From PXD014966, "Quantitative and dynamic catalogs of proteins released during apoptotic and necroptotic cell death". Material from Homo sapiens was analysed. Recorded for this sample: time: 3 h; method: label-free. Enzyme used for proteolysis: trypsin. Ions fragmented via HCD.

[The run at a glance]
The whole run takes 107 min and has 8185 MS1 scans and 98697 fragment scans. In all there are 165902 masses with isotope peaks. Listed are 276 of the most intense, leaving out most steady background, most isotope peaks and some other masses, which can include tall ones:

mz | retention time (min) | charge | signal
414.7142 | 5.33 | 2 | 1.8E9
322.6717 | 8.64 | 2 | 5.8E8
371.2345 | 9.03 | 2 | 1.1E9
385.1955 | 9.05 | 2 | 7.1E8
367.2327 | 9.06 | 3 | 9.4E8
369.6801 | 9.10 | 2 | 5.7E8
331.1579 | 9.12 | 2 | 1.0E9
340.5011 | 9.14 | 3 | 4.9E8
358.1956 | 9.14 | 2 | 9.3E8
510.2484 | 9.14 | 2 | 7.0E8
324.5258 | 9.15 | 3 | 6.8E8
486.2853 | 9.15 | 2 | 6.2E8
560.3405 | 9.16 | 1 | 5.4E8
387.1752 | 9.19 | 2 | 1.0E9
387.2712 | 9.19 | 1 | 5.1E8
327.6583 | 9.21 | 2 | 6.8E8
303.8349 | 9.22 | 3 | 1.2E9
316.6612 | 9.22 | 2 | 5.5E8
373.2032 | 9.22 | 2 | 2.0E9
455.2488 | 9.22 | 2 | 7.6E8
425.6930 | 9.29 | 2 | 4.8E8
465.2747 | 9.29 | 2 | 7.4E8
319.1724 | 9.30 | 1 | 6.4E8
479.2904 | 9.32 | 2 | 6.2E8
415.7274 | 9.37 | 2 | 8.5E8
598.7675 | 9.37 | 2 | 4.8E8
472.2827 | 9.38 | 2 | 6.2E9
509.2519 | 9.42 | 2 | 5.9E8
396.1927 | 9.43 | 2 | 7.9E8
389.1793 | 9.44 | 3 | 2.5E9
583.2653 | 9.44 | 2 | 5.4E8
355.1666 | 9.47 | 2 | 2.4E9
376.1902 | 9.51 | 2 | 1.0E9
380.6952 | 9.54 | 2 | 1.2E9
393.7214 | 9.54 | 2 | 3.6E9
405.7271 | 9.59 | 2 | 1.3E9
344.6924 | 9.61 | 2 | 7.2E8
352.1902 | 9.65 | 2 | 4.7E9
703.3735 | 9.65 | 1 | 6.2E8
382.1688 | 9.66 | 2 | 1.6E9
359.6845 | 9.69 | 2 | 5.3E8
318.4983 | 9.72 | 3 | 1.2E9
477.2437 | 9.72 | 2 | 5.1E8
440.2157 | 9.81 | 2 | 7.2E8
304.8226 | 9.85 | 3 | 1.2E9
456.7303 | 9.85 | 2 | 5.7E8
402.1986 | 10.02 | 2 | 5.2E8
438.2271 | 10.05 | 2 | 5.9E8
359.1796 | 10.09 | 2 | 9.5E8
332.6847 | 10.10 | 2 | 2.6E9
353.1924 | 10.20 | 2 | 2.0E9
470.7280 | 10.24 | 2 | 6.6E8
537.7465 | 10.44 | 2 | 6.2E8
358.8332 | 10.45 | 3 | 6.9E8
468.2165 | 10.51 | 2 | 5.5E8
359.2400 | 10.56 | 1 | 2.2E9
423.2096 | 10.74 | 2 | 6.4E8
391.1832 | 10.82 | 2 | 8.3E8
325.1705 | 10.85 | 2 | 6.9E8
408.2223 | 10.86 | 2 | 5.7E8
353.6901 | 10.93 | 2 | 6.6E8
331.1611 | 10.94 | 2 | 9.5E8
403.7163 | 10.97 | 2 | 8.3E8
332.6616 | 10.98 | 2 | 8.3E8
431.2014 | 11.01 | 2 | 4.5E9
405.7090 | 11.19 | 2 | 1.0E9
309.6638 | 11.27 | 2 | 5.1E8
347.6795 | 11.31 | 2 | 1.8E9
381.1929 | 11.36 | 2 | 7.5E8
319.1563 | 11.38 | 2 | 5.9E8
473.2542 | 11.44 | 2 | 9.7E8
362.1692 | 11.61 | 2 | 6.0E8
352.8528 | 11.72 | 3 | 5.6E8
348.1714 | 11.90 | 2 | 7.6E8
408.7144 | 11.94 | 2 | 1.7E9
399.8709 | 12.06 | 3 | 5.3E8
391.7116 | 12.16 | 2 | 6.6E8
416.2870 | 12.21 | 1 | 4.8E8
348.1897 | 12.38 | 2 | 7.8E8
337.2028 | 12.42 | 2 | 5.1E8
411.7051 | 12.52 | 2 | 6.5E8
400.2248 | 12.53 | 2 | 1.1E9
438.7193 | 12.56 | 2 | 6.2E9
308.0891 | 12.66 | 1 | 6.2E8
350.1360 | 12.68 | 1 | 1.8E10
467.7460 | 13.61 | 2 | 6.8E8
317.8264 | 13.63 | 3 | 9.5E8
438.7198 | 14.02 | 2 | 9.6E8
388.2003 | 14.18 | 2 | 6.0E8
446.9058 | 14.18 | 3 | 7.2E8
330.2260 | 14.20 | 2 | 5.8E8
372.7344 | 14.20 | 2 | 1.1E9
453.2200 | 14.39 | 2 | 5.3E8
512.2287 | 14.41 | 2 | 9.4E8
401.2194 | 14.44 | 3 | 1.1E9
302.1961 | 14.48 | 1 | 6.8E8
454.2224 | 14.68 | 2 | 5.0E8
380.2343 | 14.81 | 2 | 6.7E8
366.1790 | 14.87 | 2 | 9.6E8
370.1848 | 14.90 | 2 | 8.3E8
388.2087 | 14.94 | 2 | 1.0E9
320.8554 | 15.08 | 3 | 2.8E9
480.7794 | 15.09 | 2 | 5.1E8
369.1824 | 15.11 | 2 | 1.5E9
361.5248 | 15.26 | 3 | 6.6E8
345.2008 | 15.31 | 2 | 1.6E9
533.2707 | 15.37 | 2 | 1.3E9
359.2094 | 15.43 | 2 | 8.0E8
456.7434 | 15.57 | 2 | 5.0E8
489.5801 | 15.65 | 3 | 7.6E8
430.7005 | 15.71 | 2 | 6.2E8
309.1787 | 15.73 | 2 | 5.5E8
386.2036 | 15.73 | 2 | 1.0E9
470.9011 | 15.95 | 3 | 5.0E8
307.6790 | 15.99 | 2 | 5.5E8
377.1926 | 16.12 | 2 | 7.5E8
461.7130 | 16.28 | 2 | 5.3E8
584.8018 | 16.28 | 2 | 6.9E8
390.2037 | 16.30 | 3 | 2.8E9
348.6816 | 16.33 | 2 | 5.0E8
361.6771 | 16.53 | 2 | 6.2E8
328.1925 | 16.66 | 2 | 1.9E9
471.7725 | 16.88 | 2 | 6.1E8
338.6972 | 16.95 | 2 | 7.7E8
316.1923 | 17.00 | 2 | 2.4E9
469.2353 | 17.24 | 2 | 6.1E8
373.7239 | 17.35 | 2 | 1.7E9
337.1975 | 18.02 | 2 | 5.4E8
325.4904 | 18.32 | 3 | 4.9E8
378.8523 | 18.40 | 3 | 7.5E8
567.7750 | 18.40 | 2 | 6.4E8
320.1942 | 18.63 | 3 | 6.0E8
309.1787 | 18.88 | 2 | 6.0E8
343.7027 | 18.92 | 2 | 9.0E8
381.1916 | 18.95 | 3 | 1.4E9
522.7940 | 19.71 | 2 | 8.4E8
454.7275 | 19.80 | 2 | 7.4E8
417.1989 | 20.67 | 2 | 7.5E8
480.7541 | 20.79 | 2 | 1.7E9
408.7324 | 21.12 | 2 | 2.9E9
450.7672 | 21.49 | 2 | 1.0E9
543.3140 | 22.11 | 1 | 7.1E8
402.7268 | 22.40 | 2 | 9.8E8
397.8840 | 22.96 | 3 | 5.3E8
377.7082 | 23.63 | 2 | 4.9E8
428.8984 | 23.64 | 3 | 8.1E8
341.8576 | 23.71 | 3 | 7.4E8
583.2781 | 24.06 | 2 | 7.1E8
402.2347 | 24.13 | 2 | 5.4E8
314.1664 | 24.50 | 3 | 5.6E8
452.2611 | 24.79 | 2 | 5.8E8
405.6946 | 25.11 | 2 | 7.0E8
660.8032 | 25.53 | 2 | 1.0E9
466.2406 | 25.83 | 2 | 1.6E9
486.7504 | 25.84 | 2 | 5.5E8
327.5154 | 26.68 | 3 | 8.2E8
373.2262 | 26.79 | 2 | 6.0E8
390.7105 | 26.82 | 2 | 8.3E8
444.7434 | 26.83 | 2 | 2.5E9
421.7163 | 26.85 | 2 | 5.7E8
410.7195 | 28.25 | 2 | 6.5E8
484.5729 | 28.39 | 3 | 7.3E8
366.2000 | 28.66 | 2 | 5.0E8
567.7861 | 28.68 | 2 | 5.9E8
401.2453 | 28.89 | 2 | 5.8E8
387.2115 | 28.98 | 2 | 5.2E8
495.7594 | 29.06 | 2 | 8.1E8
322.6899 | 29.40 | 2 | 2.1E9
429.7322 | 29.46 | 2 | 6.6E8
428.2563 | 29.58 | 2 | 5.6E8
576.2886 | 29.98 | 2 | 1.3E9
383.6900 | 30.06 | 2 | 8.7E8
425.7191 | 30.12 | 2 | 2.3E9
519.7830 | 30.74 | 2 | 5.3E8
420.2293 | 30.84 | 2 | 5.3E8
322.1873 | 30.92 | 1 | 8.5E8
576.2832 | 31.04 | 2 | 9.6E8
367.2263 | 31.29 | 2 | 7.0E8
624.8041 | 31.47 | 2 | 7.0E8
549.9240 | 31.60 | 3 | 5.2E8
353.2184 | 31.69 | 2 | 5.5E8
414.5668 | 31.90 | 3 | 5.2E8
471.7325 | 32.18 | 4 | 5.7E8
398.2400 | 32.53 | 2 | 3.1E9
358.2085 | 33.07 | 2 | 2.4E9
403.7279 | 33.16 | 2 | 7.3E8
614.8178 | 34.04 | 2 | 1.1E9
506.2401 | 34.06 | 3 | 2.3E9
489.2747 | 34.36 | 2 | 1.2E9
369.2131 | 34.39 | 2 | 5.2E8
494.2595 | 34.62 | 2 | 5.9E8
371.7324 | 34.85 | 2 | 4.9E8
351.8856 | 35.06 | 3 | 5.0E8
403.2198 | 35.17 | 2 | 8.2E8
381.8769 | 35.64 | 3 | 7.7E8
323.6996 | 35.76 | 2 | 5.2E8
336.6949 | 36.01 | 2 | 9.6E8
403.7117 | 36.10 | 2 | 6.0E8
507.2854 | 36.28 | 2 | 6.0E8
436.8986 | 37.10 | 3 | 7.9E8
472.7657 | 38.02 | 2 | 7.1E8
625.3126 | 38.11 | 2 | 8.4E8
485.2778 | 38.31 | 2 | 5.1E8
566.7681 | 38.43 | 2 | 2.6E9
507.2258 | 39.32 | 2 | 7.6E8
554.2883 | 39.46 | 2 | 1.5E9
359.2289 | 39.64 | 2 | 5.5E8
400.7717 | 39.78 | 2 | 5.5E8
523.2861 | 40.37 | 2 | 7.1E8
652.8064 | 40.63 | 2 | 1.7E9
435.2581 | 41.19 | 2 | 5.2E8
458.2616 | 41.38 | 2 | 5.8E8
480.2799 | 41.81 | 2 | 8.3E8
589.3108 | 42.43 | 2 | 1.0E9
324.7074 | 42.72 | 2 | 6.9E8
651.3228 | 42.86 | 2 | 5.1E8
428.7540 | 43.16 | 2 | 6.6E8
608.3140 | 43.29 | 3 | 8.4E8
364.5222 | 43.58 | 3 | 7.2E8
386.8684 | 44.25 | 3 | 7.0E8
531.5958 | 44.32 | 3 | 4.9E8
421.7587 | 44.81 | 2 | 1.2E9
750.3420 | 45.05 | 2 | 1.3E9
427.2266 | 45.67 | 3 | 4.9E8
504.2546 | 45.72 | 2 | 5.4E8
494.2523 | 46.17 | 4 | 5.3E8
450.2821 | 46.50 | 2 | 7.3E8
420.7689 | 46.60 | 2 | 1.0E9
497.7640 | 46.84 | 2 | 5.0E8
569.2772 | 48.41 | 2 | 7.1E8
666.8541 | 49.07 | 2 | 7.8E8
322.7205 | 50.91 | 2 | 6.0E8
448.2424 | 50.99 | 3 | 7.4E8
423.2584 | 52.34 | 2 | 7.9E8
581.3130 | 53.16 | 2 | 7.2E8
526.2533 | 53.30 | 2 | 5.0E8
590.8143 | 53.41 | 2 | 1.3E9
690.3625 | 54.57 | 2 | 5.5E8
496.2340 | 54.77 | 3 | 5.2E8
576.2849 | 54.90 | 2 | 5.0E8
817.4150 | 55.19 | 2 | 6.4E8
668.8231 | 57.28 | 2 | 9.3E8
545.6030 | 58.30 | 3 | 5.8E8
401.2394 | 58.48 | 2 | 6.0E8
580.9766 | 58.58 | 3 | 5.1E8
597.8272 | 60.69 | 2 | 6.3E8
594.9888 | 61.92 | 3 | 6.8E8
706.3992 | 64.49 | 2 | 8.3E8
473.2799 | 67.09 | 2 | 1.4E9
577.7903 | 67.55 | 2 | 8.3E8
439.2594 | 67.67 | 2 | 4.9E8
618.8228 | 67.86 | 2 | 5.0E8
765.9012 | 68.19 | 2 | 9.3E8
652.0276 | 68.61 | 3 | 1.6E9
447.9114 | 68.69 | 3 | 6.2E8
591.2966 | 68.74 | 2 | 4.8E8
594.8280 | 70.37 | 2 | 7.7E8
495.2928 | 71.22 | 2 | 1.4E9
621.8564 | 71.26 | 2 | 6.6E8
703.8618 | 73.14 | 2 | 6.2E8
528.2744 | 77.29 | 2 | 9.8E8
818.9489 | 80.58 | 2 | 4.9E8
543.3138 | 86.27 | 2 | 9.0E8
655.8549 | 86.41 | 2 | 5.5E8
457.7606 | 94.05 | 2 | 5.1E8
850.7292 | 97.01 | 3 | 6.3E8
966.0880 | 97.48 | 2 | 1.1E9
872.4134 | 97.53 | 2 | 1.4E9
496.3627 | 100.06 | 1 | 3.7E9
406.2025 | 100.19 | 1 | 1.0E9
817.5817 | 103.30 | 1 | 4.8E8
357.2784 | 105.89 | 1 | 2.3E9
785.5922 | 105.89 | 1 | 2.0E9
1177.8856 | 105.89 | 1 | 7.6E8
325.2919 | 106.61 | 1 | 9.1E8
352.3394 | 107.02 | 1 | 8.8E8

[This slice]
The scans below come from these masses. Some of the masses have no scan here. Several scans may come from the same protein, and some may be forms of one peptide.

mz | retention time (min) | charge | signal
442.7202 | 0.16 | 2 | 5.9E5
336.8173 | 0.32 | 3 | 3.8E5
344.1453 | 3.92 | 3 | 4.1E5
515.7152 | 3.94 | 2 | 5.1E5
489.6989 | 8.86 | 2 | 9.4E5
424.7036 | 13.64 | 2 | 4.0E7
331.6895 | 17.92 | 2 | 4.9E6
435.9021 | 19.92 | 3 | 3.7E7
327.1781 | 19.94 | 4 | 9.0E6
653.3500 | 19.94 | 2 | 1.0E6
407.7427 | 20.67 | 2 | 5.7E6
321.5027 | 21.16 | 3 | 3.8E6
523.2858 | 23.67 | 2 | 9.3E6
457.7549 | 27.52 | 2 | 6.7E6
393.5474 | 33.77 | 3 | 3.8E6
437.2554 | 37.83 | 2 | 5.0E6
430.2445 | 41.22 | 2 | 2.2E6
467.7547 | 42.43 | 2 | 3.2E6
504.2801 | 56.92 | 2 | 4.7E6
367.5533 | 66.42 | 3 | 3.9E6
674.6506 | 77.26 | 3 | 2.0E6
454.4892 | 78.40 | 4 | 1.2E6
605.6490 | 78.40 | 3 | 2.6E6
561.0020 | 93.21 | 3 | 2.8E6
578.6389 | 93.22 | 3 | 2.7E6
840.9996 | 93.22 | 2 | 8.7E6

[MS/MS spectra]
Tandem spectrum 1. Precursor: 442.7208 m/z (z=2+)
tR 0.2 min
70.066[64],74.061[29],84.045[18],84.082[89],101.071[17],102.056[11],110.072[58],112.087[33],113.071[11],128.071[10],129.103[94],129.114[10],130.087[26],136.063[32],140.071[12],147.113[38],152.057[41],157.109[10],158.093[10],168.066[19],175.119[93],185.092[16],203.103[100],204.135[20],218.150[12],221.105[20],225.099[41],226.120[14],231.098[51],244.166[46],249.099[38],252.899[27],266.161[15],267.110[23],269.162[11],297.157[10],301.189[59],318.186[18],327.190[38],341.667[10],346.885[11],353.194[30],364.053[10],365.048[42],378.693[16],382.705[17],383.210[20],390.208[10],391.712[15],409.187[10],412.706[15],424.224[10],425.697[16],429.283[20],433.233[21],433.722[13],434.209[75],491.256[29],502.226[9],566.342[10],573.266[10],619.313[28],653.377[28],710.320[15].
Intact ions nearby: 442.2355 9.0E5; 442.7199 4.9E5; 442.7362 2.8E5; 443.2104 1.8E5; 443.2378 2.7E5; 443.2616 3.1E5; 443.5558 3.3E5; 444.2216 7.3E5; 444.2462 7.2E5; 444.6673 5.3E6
Top candidate: RSEEAHR, high, 85%
From: Thioredoxin-related transmembrane protein 4 (TMX4, Q9H1E5)
Assignments: [(84.045, "imm(E-H2O)"), (102.056, "imm(E)"), (110.072, "imm(H)"), (112.087, "imm(R-NH3)"), (129.114, "a1"), (157.109, "y1-H2O"), (158.093, "y1-NH3"), (175.119, "y1"), (383.210, "y3"), (433.722, "p-H2O 2+"), (434.209, "p-NH3 2+"), (502.226, "b4"), (573.266, "b5"), (710.320, "b6")]
Probable second peptide in the scan: TESHKPGK (2+, m/z 442.24): y1 147.113, y2 204.135, b2 231.098, y3 301.189, y4 429.283, y5 566.342, y6 653.377

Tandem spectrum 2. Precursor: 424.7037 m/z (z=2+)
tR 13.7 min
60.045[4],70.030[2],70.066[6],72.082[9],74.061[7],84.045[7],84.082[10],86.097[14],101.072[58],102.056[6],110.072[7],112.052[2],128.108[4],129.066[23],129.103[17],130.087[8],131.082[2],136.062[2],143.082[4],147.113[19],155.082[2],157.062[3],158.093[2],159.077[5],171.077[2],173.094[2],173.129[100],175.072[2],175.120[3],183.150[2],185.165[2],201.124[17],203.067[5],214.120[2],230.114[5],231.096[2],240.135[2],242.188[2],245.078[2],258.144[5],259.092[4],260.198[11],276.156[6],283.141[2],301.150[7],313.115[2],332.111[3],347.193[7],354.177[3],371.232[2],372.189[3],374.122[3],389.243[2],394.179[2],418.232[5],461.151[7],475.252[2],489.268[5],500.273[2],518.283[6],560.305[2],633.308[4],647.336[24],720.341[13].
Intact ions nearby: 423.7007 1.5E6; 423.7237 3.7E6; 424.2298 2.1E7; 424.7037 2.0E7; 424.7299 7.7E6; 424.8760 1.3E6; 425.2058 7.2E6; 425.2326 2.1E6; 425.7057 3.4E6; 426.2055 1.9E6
Top candidate: GASDEEIK, very high, 99%
From: DnaJ homolog subfamily B member 1 (DNAJB1, P25685)
Assignments: [(60.045, "imm(S)"), (84.045, "imm(E-H2O)"), (84.082, "imm(K-NH3)"), (86.097, "imm(L/I)"), (101.072, "a2"), (102.056, "imm(E)"), (129.066, "b2"), (129.103, "y1-H2O"), (130.087, "y1-NH3"), (147.113, "y1"), (242.188, "y2-H2O"), (260.198, "y2"), (313.115, "b4-H2O"), (332.111, "internal SDE"), (371.232, "y3-H2O"), (374.122, "internal DEE"), (389.243, "y3"), (461.151, "internal SDEE"), (500.273, "y4-H2O"), (518.283, "y4"), (633.308, "y5"), (720.341, "y6")]

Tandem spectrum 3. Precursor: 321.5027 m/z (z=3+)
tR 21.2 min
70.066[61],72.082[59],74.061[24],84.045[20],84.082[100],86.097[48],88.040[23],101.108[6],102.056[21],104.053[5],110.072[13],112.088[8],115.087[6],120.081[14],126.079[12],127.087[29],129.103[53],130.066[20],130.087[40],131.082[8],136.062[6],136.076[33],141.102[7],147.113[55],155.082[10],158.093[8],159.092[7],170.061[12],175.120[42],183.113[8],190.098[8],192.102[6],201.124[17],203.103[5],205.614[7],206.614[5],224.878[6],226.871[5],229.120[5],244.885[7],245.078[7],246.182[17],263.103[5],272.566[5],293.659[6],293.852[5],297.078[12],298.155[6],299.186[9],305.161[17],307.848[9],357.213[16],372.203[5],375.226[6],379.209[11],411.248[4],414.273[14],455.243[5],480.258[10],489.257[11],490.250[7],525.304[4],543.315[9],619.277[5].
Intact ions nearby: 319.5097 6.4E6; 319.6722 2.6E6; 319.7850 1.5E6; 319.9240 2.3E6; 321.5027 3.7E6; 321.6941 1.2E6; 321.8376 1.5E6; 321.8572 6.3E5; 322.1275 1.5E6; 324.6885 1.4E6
Top candidate: KWGTDEVK, very high, 99%
From: Annexin A4 (ANXA4, P09525)
Assignments: [(72.082, "imm(V)"), (74.061, "y1 2+"), (84.045, "imm(E-H2O)"), (84.082, "imm(K-NH3)"), (88.040, "imm(D)"), (101.108, "a1"), (102.056, "imm(E)"), (129.103, "y1-H2O"), (130.087, "y1-NH3"), (147.113, "y1"), (158.093, "b2 2+"), (159.092, "imm(W)"), (246.182, "y2"), (298.155, "b2-NH3"), (357.213, "y3-H2O"), (372.203, "b3"), (375.226, "y3"), (455.243, "b4-H2O"), (490.250, "y4")]

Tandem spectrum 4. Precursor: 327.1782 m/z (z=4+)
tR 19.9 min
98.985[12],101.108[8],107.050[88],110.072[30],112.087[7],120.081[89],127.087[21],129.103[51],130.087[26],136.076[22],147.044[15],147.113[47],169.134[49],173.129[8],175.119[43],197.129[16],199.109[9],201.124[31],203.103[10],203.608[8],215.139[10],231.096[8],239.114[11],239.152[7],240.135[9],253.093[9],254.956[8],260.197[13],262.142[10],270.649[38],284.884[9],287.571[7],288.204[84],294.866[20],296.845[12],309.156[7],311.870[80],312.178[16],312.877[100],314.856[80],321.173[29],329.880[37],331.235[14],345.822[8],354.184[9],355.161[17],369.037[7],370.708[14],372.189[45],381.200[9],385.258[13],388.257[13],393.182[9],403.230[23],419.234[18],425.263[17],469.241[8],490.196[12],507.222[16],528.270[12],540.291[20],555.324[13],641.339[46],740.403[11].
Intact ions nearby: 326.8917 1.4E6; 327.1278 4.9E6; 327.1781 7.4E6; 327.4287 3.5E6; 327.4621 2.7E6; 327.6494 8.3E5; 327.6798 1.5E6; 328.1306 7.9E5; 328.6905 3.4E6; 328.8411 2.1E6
Top candidate: KQDPPVTHDLR, very high, 99%
From: DnaJ homolog subfamily B member 1 (DNAJB1, P25685)
Assignments: [(101.108, "a1"), (110.072, "imm(H)"), (112.087, "imm(R-NH3)"), (175.119, "y1"), (239.152, "b2-H2O"), (240.135, "b2-NH3"), (270.649, "y4 2+"), (288.204, "y2"), (312.178, "y8 3+"), (321.173, "y5 2+"), (355.161, "b3-NH3"), (370.708, "y6 2+"), (372.189, "b3"), (403.230, "y3"), (419.234, "y7 2+"), (469.241, "b4"), (540.291, "y4"), (641.339, "y5"), (740.403, "y6")]

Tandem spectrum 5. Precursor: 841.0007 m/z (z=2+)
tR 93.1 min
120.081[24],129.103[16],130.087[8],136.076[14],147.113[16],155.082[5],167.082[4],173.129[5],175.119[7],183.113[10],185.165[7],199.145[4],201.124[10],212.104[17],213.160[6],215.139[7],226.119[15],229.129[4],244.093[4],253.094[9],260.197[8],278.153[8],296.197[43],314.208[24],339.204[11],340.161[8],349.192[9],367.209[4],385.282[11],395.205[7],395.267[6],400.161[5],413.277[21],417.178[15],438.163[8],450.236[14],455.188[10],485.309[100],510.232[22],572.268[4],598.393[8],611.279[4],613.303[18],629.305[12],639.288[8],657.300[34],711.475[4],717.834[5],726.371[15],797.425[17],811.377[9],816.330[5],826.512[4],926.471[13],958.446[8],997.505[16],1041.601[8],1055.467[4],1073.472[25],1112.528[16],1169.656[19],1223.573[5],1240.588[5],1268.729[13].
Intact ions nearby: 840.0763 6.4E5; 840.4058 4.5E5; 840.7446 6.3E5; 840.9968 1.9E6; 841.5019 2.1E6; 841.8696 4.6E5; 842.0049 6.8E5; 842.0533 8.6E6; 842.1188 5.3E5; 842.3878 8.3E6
Top candidate: VTLVVGASQDIIPQLK, very high, 99%
From: Catechol O-methyltransferase (COMT, P21964)
Assignments: [(129.103, "y1-H2O"), (130.087, "y1-NH3"), (147.113, "y1"), (173.129, "a2"), (183.113, "b2-H2O"), (201.124, "b2"), (260.197, "y2"), (296.197, "b3-H2O"), (314.208, "b3"), (339.204, "internal IPQ"), (385.282, "a4"), (395.267, "b4-H2O"), (413.277, "b4"), (485.309, "y4"), (598.393, "y5"), (711.475, "y6"), (826.512, "y7"), (1041.601, "y9"), (1169.656, "y11"), (1268.729, "y12")]

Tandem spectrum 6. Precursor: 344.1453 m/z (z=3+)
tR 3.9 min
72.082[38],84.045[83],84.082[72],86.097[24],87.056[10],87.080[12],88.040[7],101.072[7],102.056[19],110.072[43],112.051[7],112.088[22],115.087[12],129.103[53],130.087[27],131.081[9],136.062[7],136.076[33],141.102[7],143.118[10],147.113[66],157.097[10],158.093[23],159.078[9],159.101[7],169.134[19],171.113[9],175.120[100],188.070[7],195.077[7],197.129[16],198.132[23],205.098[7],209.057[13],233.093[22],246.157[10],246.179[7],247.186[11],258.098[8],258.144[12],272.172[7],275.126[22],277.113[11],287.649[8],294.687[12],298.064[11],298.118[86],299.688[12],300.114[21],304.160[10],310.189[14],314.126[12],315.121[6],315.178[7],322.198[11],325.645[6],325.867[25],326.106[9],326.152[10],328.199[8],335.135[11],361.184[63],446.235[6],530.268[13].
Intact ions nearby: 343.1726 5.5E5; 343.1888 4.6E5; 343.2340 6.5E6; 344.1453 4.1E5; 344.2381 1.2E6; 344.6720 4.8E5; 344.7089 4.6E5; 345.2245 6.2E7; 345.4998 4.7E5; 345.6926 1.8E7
Top candidate: HHYDSDEK, high, 90%
From: ATP-dependent RNA helicase DDX50 (DDX50, Q9BQ39)
Assignments: [(84.045, "imm(E-H2O)"), (84.082, "imm(K-NH3)"), (88.040, "imm(D)"), (102.056, "imm(E)"), (110.072, "imm(H)"), (129.103, "y1-H2O"), (130.087, "y1-NH3"), (136.076, "imm(Y)"), (147.113, "y1"), (258.144, "y2-H2O"), (275.126, "b2"), (277.113, "b4 2+")]

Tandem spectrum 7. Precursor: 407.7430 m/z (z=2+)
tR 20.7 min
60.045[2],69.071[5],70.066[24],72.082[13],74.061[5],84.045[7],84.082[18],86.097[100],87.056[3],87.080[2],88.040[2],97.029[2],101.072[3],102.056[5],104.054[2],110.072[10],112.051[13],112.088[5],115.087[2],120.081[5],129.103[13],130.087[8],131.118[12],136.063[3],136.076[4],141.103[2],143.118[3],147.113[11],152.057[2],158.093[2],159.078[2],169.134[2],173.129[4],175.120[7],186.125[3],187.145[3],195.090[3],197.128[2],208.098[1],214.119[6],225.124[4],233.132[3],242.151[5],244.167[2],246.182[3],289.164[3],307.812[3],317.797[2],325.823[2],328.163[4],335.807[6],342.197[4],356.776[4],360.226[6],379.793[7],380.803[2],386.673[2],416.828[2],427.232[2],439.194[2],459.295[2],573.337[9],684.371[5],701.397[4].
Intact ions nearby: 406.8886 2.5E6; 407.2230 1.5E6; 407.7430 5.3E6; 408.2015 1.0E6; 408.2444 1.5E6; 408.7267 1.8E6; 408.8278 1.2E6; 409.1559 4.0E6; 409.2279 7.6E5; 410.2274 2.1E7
Top candidate: IQNVNVK, very high, 99%
From: Protein ELYS (AHCTF1, Q8WYP5)
Assignments: [(72.082, "imm(V)"), (84.045, "imm(Q-NH3)"), (84.082, "imm(K-NH3)"), (86.097, "imm(L/I)"), (87.056, "imm(N)"), (101.072, "imm(Q)"), (129.103, "y1-H2O"), (130.087, "y1-NH3"), (147.113, "y1"), (186.125, "internal NV-CO"), (214.119, "internal NV"), (225.124, "b2-NH3"), (242.151, "b2"), (246.182, "y2"), (328.163, "internal NVN"), (360.226, "y3"), (427.232, "internal NVNV"), (459.295, "y4"), (573.337, "y5"), (684.371, "y6-NH3"), (701.397, "y6")]

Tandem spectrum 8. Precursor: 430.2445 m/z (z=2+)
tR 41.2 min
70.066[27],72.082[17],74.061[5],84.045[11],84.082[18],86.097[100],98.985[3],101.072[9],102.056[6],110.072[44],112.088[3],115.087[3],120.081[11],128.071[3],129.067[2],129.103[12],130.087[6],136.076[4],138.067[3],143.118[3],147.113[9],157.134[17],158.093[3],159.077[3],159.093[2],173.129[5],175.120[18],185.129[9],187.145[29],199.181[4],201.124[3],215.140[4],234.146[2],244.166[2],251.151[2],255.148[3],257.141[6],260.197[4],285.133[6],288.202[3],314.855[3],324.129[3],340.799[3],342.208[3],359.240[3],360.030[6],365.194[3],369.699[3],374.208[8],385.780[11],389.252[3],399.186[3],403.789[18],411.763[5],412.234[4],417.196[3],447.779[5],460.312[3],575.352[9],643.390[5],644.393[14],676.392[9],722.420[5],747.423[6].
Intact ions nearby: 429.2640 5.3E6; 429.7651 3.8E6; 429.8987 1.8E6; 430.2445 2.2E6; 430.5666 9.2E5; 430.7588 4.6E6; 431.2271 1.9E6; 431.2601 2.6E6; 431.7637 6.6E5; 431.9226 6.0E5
Top candidate: HFTVSLR, high, 90%
From: Galectin-12 (LGALS12, Q96DT0)
Assignments: [(72.082, "imm(V)"), (74.061, "imm(T)"), (86.097, "imm(L/I)"), (110.072, "imm(H)"), (112.088, "imm(R-NH3)"), (120.081, "imm(F)"), (158.093, "y1-NH3"), (175.120, "y1"), (257.141, "a2"), (285.133, "b2"), (288.202, "y2"), (575.352, "y5"), (722.420, "y6")]

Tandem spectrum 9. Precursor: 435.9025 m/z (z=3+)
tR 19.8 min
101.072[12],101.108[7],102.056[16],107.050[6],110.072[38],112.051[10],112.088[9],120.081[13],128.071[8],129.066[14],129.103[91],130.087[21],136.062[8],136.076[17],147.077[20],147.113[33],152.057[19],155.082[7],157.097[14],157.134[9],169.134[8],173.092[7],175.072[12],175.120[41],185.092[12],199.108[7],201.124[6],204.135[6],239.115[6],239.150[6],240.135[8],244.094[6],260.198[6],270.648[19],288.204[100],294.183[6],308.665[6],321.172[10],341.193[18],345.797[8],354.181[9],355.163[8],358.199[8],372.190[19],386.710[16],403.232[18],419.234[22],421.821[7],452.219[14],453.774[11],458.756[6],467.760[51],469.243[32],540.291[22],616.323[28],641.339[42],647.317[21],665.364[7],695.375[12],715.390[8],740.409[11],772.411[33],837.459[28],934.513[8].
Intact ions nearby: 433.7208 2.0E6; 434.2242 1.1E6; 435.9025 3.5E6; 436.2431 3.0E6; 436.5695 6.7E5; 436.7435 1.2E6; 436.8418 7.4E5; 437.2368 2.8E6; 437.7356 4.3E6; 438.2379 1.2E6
Same neutral mass as scan 4, in a different charge state and at about the same time. The peaks in common include that scan's y2, y3, y4, y4 2+, y5, y5 2+, y6 and y7 2+.
Top candidate: KQDPPVTHDLR, very high, 99%
From: DnaJ homolog subfamily B member 1 (DNAJB1, P25685)
Assignments: [(101.072, "imm(Q)"), (101.108, "a1"), (110.072, "imm(H)"), (112.088, "imm(R-NH3)"), (175.120, "y1"), (201.124, "internal VT"), (239.115, "internal TH"), (239.150, "b2-H2O"), (240.135, "b2-NH3"), (244.094, "internal QD"), (270.648, "y4 2+"), (288.204, "y2"), (294.183, "internal PPV"), (321.172, "y5 2+"), (354.181, "b3-H2O"), (355.163, "b3-NH3"), (372.190, "b3"), (403.232, "y3"), (419.234, "y7 2+"), (452.219, "b4-NH3"), (458.756, "y8-H2O 2+"), (467.760, "y8 2+"), (469.243, "b4"), (540.291, "y4"), (641.339, "y5"), (647.317, "internal PPVTHD"), (665.364, "b6"), (740.409, "y6"), (837.459, "y7"), (934.513, "y8")]

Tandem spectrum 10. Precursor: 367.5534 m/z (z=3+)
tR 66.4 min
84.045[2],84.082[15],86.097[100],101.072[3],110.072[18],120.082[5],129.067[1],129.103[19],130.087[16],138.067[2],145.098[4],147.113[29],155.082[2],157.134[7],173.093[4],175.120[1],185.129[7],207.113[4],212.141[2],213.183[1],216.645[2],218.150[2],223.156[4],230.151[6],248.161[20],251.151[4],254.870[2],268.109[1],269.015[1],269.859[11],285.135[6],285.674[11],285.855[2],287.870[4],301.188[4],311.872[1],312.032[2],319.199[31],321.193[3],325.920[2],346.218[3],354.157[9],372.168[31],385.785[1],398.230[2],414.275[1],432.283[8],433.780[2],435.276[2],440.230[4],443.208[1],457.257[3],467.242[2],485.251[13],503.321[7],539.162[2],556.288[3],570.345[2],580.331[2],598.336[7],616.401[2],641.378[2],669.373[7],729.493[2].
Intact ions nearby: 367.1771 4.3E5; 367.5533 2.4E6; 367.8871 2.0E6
Top candidate: SFHILAIATK, very high, 99%
From: Nucleoporin SEH1 (SEH1L, Q96EE3)
Assignments: [(84.082, "imm(K-NH3)"), (86.097, "imm(L/I)"), (110.072, "imm(H)"), (120.082, "imm(F)"), (129.103, "y1-H2O"), (130.087, "y1-NH3"), (145.098, "internal AT-CO"), (147.113, "y1"), (155.082, "internal AT-H2O"), (157.134, "internal LA-CO"), (173.093, "internal AT"), (185.129, "internal LA"), (207.113, "a2"), (216.645, "y4 2+"), (223.156, "internal HI-CO"), (230.151, "y2-H2O"), (248.161, "y2"), (251.151, "internal HI"), (285.135, "internal FH"), (301.188, "y3-H2O"), (319.199, "y3"), (354.157, "b3-H2O"), (372.168, "b3"), (414.275, "y4-H2O"), (432.283, "y4"), (433.780, "y8 2+"), (435.276, "internal HILA"), (457.257, "a4"), (467.242, "b4-H2O"), (485.251, "b4"), (503.321, "y5"), (570.345, "a5"), (580.331, "b5-H2O"), (598.336, "b5"), (616.401, "y6"), (641.378, "a6"), (669.373, "b6"), (729.493, "y7")]

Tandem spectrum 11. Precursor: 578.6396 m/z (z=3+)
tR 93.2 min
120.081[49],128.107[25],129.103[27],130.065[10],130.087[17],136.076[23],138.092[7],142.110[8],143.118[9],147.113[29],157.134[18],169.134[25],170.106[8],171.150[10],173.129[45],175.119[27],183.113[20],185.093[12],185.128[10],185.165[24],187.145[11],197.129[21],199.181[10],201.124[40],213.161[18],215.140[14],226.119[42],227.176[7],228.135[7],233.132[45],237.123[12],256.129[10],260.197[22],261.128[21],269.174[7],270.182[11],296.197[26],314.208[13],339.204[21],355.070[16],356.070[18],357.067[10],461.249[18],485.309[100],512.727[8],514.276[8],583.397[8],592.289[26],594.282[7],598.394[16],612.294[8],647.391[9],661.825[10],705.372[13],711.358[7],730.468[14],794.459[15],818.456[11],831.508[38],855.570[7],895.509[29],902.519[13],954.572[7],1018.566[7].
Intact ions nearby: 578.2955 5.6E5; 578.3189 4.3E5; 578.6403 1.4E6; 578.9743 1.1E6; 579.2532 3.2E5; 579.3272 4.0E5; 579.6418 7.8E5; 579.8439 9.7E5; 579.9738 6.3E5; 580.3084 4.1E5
Top candidate: VTLVVGASQDIIPQLK with an iron(III) ion in place of three protons (+52.911 Da) (unlocalised), low, 40%
From: Catechol O-methyltransferase (COMT, P21964), if the peptide is right
Assignments: [(129.103, "y1-H2O"), (130.087, "y1-NH3"), (147.113, "y1"), (173.129, "a2"), (183.113, "b2-H2O"), (201.124, "b2"), (228.135, "internal VGA"), (260.197, "y2"), (296.197, "b3-H2O"), (314.208, "b3"), (339.204, "internal IPQ"), (485.309, "y4"), (598.394, "y5")]

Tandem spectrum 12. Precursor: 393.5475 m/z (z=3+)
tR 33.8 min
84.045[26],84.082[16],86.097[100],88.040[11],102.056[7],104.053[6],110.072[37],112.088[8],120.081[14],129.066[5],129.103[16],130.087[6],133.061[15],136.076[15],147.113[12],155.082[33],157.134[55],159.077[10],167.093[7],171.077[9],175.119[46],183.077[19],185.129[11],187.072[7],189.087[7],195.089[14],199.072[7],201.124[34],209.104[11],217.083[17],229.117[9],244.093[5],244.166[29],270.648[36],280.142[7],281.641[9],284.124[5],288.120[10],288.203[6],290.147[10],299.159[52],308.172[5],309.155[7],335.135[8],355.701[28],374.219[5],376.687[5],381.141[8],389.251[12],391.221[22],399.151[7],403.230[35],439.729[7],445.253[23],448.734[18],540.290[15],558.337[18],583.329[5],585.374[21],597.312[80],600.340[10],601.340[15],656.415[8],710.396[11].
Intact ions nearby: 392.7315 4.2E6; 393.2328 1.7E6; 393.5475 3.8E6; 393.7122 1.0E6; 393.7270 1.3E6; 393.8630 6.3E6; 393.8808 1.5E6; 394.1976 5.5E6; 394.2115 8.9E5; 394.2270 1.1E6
Top candidate: DQAAHAPVTLR, very high, 99%
From: Galectin-12 (LGALS12, Q96DT0)
Assignments: [(84.045, "imm(Q-NH3)"), (86.097, "imm(L/I)"), (88.040, "a1"), (110.072, "imm(H)"), (112.088, "imm(R-NH3)"), (175.119, "y1"), (244.093, "b2"), (280.142, "internal AAH"), (288.203, "y2"), (389.251, "y3"), (585.374, "y5"), (656.415, "y6")]

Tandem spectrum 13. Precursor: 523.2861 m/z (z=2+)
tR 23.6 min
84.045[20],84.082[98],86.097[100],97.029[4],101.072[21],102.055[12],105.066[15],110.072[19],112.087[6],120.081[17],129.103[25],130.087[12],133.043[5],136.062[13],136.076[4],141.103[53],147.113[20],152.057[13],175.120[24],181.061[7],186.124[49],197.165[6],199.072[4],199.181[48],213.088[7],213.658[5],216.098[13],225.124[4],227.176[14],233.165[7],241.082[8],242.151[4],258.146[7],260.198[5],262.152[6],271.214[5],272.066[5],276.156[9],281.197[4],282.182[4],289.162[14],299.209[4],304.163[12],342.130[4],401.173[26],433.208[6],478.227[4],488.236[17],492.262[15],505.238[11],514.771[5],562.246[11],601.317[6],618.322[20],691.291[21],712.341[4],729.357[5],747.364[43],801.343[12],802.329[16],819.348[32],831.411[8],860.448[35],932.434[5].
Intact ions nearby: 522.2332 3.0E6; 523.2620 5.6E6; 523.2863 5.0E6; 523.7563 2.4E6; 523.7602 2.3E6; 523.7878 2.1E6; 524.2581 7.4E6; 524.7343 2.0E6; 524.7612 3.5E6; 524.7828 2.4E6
Top candidate: (cam)-KLELSENR, moderate, 75% or K(cam)LELSENR, very low, 15%
From: Acidic leucine-rich nuclear phosphoprotein 32 family member B (ANP32B, Q92688)
Assignments (best match): [(84.045, "imm(E-H2O)"), (84.082, "imm(K-NH3)"), (86.097, "imm(L/I)"), (102.055, "imm(E)"), (112.087, "imm(R-NH3)"), (175.120, "y1"), (186.124, "b1"), (271.214, "a2"), (281.197, "b2-H2O"), (282.182, "b2-NH3"), (289.162, "y2"), (299.209, "b2"), (505.238, "y4"), (514.771, "p-NH3 2+"), (618.322, "y5"), (729.357, "y6-H2O"), (747.364, "y6"), (860.448, "y7")]

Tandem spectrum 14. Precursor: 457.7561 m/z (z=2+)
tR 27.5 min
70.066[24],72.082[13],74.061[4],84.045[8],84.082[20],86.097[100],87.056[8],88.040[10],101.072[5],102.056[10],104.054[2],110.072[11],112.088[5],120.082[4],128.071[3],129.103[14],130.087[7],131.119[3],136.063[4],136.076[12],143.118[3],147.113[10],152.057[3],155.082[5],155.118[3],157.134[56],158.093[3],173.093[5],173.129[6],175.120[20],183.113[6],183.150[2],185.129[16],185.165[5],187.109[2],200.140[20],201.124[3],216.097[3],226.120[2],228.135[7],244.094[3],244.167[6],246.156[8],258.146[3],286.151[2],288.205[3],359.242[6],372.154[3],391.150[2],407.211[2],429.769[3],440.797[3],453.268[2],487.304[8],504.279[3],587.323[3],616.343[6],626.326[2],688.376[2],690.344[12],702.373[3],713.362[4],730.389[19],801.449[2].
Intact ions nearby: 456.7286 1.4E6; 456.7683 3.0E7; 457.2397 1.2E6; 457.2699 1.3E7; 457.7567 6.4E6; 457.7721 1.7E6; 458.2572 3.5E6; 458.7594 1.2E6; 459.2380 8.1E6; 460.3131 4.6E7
Top candidate: ALNEQIAR, very high, 99%
From: Kinetochore protein NDC80 homolog (NDC80, O14777)
Assignments: [(84.045, "imm(E-H2O)"), (86.097, "imm(L/I)"), (87.056, "imm(N)"), (101.072, "imm(Q)"), (102.056, "imm(E)"), (112.088, "imm(R-NH3)"), (157.134, "a2"), (158.093, "y1-NH3"), (175.120, "y1"), (185.129, "b2"), (200.140, "internal LN-CO"), (216.097, "internal NE-CO"), (228.135, "internal LN"), (244.094, "internal NE"), (246.156, "y2"), (359.242, "y3"), (372.154, "internal NEQ"), (487.304, "y4"), (616.343, "y5"), (713.362, "y6-NH3"), (730.389, "y6")]

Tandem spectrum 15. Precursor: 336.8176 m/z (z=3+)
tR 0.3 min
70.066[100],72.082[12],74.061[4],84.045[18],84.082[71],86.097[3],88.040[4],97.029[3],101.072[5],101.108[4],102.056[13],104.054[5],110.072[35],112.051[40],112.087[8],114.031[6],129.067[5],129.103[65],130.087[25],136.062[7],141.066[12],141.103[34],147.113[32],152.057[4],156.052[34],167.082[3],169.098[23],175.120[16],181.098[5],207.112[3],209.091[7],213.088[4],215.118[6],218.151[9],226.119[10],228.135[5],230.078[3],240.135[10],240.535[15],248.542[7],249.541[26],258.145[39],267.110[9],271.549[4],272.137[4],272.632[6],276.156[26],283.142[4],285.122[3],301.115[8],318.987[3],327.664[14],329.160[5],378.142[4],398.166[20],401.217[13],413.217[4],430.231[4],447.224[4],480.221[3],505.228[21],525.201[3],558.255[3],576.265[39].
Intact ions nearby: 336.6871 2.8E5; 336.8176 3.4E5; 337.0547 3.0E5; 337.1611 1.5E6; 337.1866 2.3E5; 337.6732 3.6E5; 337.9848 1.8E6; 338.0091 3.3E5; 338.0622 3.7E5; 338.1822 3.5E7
Top candidate: HEEEAHEK, very high, 99%
From: Citron Rho-interacting kinase (CIT, O14578)
Assignments: [(74.061, "y1 2+"), (84.045, "imm(E-H2O)"), (84.082, "imm(K-NH3)"), (101.108, "imm(K)"), (102.056, "imm(E)"), (110.072, "imm(H)"), (129.103, "y1-H2O"), (130.087, "y1-NH3"), (147.113, "y1"), (207.112, "y3 2+"), (258.145, "y2-H2O"), (267.110, "b2"), (276.156, "y2"), (378.142, "b3-H2O"), (413.217, "y3"), (525.201, "b4")]

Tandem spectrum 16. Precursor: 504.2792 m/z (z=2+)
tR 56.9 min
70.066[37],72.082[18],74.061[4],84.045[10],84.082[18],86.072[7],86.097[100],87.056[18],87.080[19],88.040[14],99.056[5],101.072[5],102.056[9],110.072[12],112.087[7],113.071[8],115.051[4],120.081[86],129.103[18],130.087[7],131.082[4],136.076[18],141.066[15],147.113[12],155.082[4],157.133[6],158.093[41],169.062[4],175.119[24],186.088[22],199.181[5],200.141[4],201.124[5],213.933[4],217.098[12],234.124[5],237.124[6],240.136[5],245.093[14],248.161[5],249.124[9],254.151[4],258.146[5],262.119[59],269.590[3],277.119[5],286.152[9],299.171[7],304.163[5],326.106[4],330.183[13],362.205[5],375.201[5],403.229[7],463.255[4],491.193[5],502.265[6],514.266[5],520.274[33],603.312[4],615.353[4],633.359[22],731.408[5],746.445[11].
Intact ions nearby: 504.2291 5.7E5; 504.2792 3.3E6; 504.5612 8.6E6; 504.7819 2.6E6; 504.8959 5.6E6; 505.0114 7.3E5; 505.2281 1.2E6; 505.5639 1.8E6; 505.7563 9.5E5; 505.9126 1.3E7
Top candidate: FNILGTNTK, very high, 99%
From: Signal transducer and activator of transcription 3 (STAT3, P40763)
Assignments: [(74.061, "imm(T)"), (84.082, "imm(K-NH3)"), (86.097, "imm(L/I)"), (87.056, "imm(N)"), (120.081, "imm(F)"), (129.103, "y1-H2O"), (130.087, "y1-NH3"), (147.113, "y1"), (234.124, "a2"), (245.093, "b2-NH3"), (248.161, "y2"), (262.119, "b2"), (362.205, "y3"), (375.201, "b3"), (463.255, "y4"), (502.265, "y5-H2O"), (520.274, "y5"), (615.353, "y6-H2O"), (633.359, "y6"), (746.445, "y7")]

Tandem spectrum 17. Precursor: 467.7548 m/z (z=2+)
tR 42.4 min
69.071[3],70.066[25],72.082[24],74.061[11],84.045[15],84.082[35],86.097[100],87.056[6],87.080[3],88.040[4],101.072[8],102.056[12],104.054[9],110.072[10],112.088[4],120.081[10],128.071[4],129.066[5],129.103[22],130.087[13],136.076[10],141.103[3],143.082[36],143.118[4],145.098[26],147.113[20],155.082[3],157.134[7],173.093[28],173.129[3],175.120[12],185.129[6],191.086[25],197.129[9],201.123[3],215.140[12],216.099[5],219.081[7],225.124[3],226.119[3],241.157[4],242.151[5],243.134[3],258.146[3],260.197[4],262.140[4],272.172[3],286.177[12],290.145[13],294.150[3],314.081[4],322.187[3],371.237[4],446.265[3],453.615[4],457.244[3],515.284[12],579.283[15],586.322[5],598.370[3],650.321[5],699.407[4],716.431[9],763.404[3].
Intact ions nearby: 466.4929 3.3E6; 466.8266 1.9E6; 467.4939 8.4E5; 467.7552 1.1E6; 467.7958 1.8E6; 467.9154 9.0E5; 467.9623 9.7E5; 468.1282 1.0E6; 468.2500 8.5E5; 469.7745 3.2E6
Top candidate: SMTNLQIK, high, 90%
From: ATP-dependent RNA helicase DDX19A (DDX19A, Q9NUU7)
Assignments: [(74.061, "imm(T)"), (84.045, "imm(Q-NH3)"), (84.082, "imm(K-NH3)"), (86.097, "imm(L/I)"), (87.056, "imm(N)"), (101.072, "imm(Q)"), (104.054, "imm(M)"), (129.103, "y1-H2O"), (130.087, "y1-NH3"), (147.113, "y1"), (191.086, "a2"), (219.081, "b2"), (260.197, "y2"), (699.407, "y6-NH3"), (716.431, "y6")]

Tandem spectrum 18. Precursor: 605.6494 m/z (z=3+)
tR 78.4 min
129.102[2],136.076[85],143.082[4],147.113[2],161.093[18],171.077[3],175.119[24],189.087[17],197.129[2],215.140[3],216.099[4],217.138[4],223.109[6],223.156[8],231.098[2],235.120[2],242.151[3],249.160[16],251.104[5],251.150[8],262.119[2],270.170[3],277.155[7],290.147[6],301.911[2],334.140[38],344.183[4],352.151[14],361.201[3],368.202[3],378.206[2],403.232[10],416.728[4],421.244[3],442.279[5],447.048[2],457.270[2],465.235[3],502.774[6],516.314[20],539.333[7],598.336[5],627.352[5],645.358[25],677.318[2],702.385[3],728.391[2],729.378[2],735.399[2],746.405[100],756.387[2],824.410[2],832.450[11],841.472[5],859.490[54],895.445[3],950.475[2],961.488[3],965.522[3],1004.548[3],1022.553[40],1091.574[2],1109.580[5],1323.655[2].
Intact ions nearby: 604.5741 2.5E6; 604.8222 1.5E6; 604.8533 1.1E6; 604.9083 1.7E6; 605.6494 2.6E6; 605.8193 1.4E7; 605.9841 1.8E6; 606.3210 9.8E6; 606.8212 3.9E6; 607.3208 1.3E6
Top candidate: HLQLSFQEPHFYLR, very high, 99%
From: Forkhead box protein K1 (FOXK1, P85037)
Assignments: [(136.076, "imm(Y)"), (175.119, "y1"), (223.156, "a2"), (251.150, "b2"), (361.201, "b3-H2O"), (368.202, "y5 2+"), (416.728, "y6 2+"), (598.336, "y4"), (735.399, "y5"), (832.450, "y6"), (961.488, "y7"), (1323.655, "y10")]
Probable second peptide in the scan: TSYLTELIDR (2+, m/z 605.82): b2 189.087, y2 290.147, b3 352.151, y3 403.232, b4 465.235, y4 516.314, y5 645.358, y6 746.405, y7 859.490, y8 1022.553, y9 1109.580

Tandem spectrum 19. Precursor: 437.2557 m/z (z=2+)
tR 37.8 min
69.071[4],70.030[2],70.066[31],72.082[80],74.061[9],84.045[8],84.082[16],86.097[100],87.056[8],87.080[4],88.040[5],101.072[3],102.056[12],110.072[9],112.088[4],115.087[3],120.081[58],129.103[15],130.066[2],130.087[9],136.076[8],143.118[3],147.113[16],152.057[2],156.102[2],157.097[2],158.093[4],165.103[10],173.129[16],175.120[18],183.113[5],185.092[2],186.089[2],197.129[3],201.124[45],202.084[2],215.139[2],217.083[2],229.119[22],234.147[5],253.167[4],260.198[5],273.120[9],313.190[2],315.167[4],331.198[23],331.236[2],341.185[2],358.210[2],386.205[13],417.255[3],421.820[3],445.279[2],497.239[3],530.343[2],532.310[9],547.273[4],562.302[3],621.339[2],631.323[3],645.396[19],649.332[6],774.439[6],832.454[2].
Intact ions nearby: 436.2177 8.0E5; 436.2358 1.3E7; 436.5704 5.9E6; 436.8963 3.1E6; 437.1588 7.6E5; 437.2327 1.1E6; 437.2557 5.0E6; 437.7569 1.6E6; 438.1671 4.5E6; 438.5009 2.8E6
Top candidate: VEISNAIK, very high, 99%
From: Nuclear autoantigen Sp-100 (SP100, P23497)
Assignments: [(72.082, "imm(V)"), (84.045, "imm(E-H2O)"), (84.082, "imm(K-NH3)"), (86.097, "imm(L/I)"), (87.056, "imm(N)"), (102.056, "imm(E)"), (129.103, "y1-H2O"), (130.087, "y1-NH3"), (147.113, "y1"), (158.093, "internal NA-CO"), (186.089, "internal NA"), (201.124, "a2"), (202.084, "internal SN"), (229.119, "b2"), (260.198, "y2"), (273.120, "internal SNA"), (315.167, "internal ISN"), (331.236, "y3"), (386.205, "internal ISNA"), (445.279, "y4"), (532.310, "y5"), (645.396, "y6"), (774.439, "y7")]
Probable second peptide in the scan: IRYESLTDPSK (3+, m/z 436.90): y2 234.147, y3 331.198, y5 547.273, b4 562.302, b5 649.332

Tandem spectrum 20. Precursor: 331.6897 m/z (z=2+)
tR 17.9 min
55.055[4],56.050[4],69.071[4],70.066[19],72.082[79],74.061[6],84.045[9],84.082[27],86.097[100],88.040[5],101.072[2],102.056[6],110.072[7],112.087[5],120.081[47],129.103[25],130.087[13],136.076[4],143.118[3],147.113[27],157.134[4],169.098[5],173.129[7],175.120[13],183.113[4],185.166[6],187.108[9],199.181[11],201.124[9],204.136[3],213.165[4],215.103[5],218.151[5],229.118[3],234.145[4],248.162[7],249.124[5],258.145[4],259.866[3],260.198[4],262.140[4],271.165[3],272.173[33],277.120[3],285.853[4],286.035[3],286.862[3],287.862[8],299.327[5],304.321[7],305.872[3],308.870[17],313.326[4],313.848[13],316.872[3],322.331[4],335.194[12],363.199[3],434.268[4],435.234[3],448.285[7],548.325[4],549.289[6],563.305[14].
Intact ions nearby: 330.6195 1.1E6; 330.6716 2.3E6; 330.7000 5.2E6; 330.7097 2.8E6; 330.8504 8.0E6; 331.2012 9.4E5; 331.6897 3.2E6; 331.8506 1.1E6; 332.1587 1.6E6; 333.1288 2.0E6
Top candidate: no reliable match

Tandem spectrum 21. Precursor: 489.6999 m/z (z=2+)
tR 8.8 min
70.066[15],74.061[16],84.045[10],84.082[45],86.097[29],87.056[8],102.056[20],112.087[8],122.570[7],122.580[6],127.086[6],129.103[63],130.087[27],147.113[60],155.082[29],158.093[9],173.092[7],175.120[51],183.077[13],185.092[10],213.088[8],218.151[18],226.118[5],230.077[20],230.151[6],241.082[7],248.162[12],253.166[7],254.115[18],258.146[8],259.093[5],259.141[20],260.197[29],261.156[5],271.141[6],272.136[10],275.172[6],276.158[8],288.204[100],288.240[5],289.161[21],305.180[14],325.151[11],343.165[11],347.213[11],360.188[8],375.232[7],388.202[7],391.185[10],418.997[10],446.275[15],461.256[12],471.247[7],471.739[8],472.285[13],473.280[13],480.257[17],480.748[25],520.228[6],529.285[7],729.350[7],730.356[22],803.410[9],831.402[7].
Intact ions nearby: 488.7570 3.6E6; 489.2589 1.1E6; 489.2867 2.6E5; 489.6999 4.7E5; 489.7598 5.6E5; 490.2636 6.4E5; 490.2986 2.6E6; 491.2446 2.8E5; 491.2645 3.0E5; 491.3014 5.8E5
Top candidate: EAEEEDEK, very high, 98%
From: Kinetochore protein NDC80 homolog (NDC80, O14777)
Assignments: [(84.045, "imm(E-H2O)"), (84.082, "imm(K-NH3)"), (102.056, "a1"), (129.103, "y1-H2O"), (130.087, "y1-NH3"), (147.113, "y1"), (173.092, "a2"), (183.077, "b2-H2O"), (258.146, "y2-H2O"), (276.158, "y2"), (391.185, "y3"), (520.228, "y4")]

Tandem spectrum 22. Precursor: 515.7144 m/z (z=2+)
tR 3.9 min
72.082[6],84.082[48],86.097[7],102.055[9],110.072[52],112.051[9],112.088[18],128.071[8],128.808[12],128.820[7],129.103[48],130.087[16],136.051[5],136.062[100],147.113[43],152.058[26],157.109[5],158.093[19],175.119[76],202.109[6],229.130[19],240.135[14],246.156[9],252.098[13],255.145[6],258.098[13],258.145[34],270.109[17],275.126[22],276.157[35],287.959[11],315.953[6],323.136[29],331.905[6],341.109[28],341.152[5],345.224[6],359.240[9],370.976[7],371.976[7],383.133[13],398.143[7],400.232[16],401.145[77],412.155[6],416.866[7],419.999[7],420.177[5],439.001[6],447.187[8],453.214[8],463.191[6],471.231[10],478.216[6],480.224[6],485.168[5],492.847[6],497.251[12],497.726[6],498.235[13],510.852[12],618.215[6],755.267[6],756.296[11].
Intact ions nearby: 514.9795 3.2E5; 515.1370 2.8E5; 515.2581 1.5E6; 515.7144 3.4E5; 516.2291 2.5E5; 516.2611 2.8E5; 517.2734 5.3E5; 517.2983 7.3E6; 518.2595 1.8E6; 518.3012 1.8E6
Top candidate: HHYDSDEK, very high, 99%
From: ATP-dependent RNA helicase DDX50 (DDX50, Q9BQ39)
Assignments: [(84.082, "imm(K-NH3)"), (102.055, "imm(E)"), (110.072, "imm(H)"), (129.103, "y1-H2O"), (130.087, "y1-NH3"), (147.113, "y1"), (258.145, "y2-H2O"), (275.126, "b2"), (276.157, "y2"), (420.177, "b3-H2O"), (447.187, "y7 2+"), (478.216, "y4")]

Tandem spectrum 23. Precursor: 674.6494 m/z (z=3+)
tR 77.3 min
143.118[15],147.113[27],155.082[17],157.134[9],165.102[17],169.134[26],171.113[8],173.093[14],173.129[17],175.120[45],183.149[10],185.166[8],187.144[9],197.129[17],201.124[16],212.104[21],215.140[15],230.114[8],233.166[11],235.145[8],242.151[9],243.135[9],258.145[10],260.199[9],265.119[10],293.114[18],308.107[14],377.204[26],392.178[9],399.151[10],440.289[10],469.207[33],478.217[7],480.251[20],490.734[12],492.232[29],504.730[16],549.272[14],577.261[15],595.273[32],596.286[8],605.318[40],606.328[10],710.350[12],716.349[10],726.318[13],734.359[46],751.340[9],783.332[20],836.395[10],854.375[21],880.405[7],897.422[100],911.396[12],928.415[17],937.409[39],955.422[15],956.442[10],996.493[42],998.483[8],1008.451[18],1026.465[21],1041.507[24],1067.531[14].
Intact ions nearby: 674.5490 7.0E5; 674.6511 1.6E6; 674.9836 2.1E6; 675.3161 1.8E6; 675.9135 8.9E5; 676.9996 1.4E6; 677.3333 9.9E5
Top candidate: PVGPEDMGATAVYELDTEK, very high, 99%
From: E3 ubiquitin-protein ligase RNF113A (RNF113A, O15541)
Assignments: [(143.118, "internal AV-CO"), (147.113, "y1"), (155.082, "internal GP"), (169.134, "a2"), (171.113, "internal AV"), (173.093, "internal AT"), (197.129, "b2"), (212.104, "internal GAT-H2O"), (215.140, "internal EL-CO"), (230.114, "internal GAT"), (243.135, "internal EL"), (258.145, "y2-H2O"), (265.119, "internal YE-CO"), (293.114, "internal YE"), (377.204, "y3"), (399.151, "internal GPED"), (480.251, "b5"), (492.232, "y4"), (577.261, "b6-H2O"), (595.273, "b6"), (605.318, "y5"), (716.349, "y6-H2O"), (726.318, "b7"), (734.359, "y6"), (783.332, "b8"), (854.375, "b9"), (880.405, "y7-NH3"), (897.422, "y7"), (937.409, "b10-H2O"), (955.422, "b10"), (996.493, "y8"), (1008.451, "b11-H2O"), (1026.465, "b11"), (1067.531, "y9")]

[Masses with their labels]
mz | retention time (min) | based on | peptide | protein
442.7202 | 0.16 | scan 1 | RSEEAHR | TMX4
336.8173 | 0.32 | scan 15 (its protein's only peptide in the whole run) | HEEEAHEK | CIT (rests on one peptide)
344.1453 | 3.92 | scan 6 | HHYDSDEK | DDX50
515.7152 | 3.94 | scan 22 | HHYDSDEK | DDX50
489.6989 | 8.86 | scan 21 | EAEEEDEK | NDC80
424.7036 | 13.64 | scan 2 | GASDEEIK | DNAJB1
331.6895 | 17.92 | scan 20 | unassigned | -
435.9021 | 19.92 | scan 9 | KQDPPVTHDLR | DNAJB1
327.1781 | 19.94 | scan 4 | KQDPPVTHDLR | DNAJB1
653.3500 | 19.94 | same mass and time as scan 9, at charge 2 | KQDPPVTHDLR | DNAJB1
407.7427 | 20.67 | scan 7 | IQNVNVK | AHCTF1
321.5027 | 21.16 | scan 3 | KWGTDEVK | ANXA4
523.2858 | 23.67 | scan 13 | (cam)-KLELSENR (site uncertain) | ANP32B
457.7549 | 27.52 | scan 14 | ALNEQIAR | NDC80
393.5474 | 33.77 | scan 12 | DQAAHAPVTLR | LGALS12
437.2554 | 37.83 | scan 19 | VEISNAIK | SP100
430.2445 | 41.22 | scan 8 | HFTVSLR | LGALS12
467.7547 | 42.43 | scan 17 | SMTNLQIK | DDX19A
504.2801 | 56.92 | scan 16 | FNILGTNTK | STAT3
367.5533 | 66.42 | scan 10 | SFHILAIATK | SEH1L
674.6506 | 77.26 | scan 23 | PVGPEDMGATAVYELDTEK | RNF113A
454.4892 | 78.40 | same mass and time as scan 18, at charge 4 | HLQLSFQEPHFYLR | FOXK1
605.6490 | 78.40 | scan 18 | HLQLSFQEPHFYLR | FOXK1
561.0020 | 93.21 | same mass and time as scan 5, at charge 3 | VTLVVGASQDIIPQLK | COMT
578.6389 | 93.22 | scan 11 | VTLVVGASQDIIPQLK with an iron(III) ion in place of three protons (+52.911 Da); the site is not settled (only a guess) | COMT, if the peptide is right
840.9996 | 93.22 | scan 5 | VTLVVGASQDIIPQLK | COMT

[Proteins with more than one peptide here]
- Scans 2, 4 and 9: 2 peptides of DnaJ homolog subfamily B member 1 (DNAJB1, P25685). These scans cover residues 14-21 and 159-169 of its 340 residues.
- Scans 8 and 12: 2 peptides of Galectin-12 (LGALS12, Q96DT0). These scans cover residues 238-255 of its 336 residues.
- Scans 14 and 21: 2 peptides of Kinetochore protein NDC80 homolog (NDC80, O14777). These scans cover residues 274-281 and 520-527 of its 642 residues.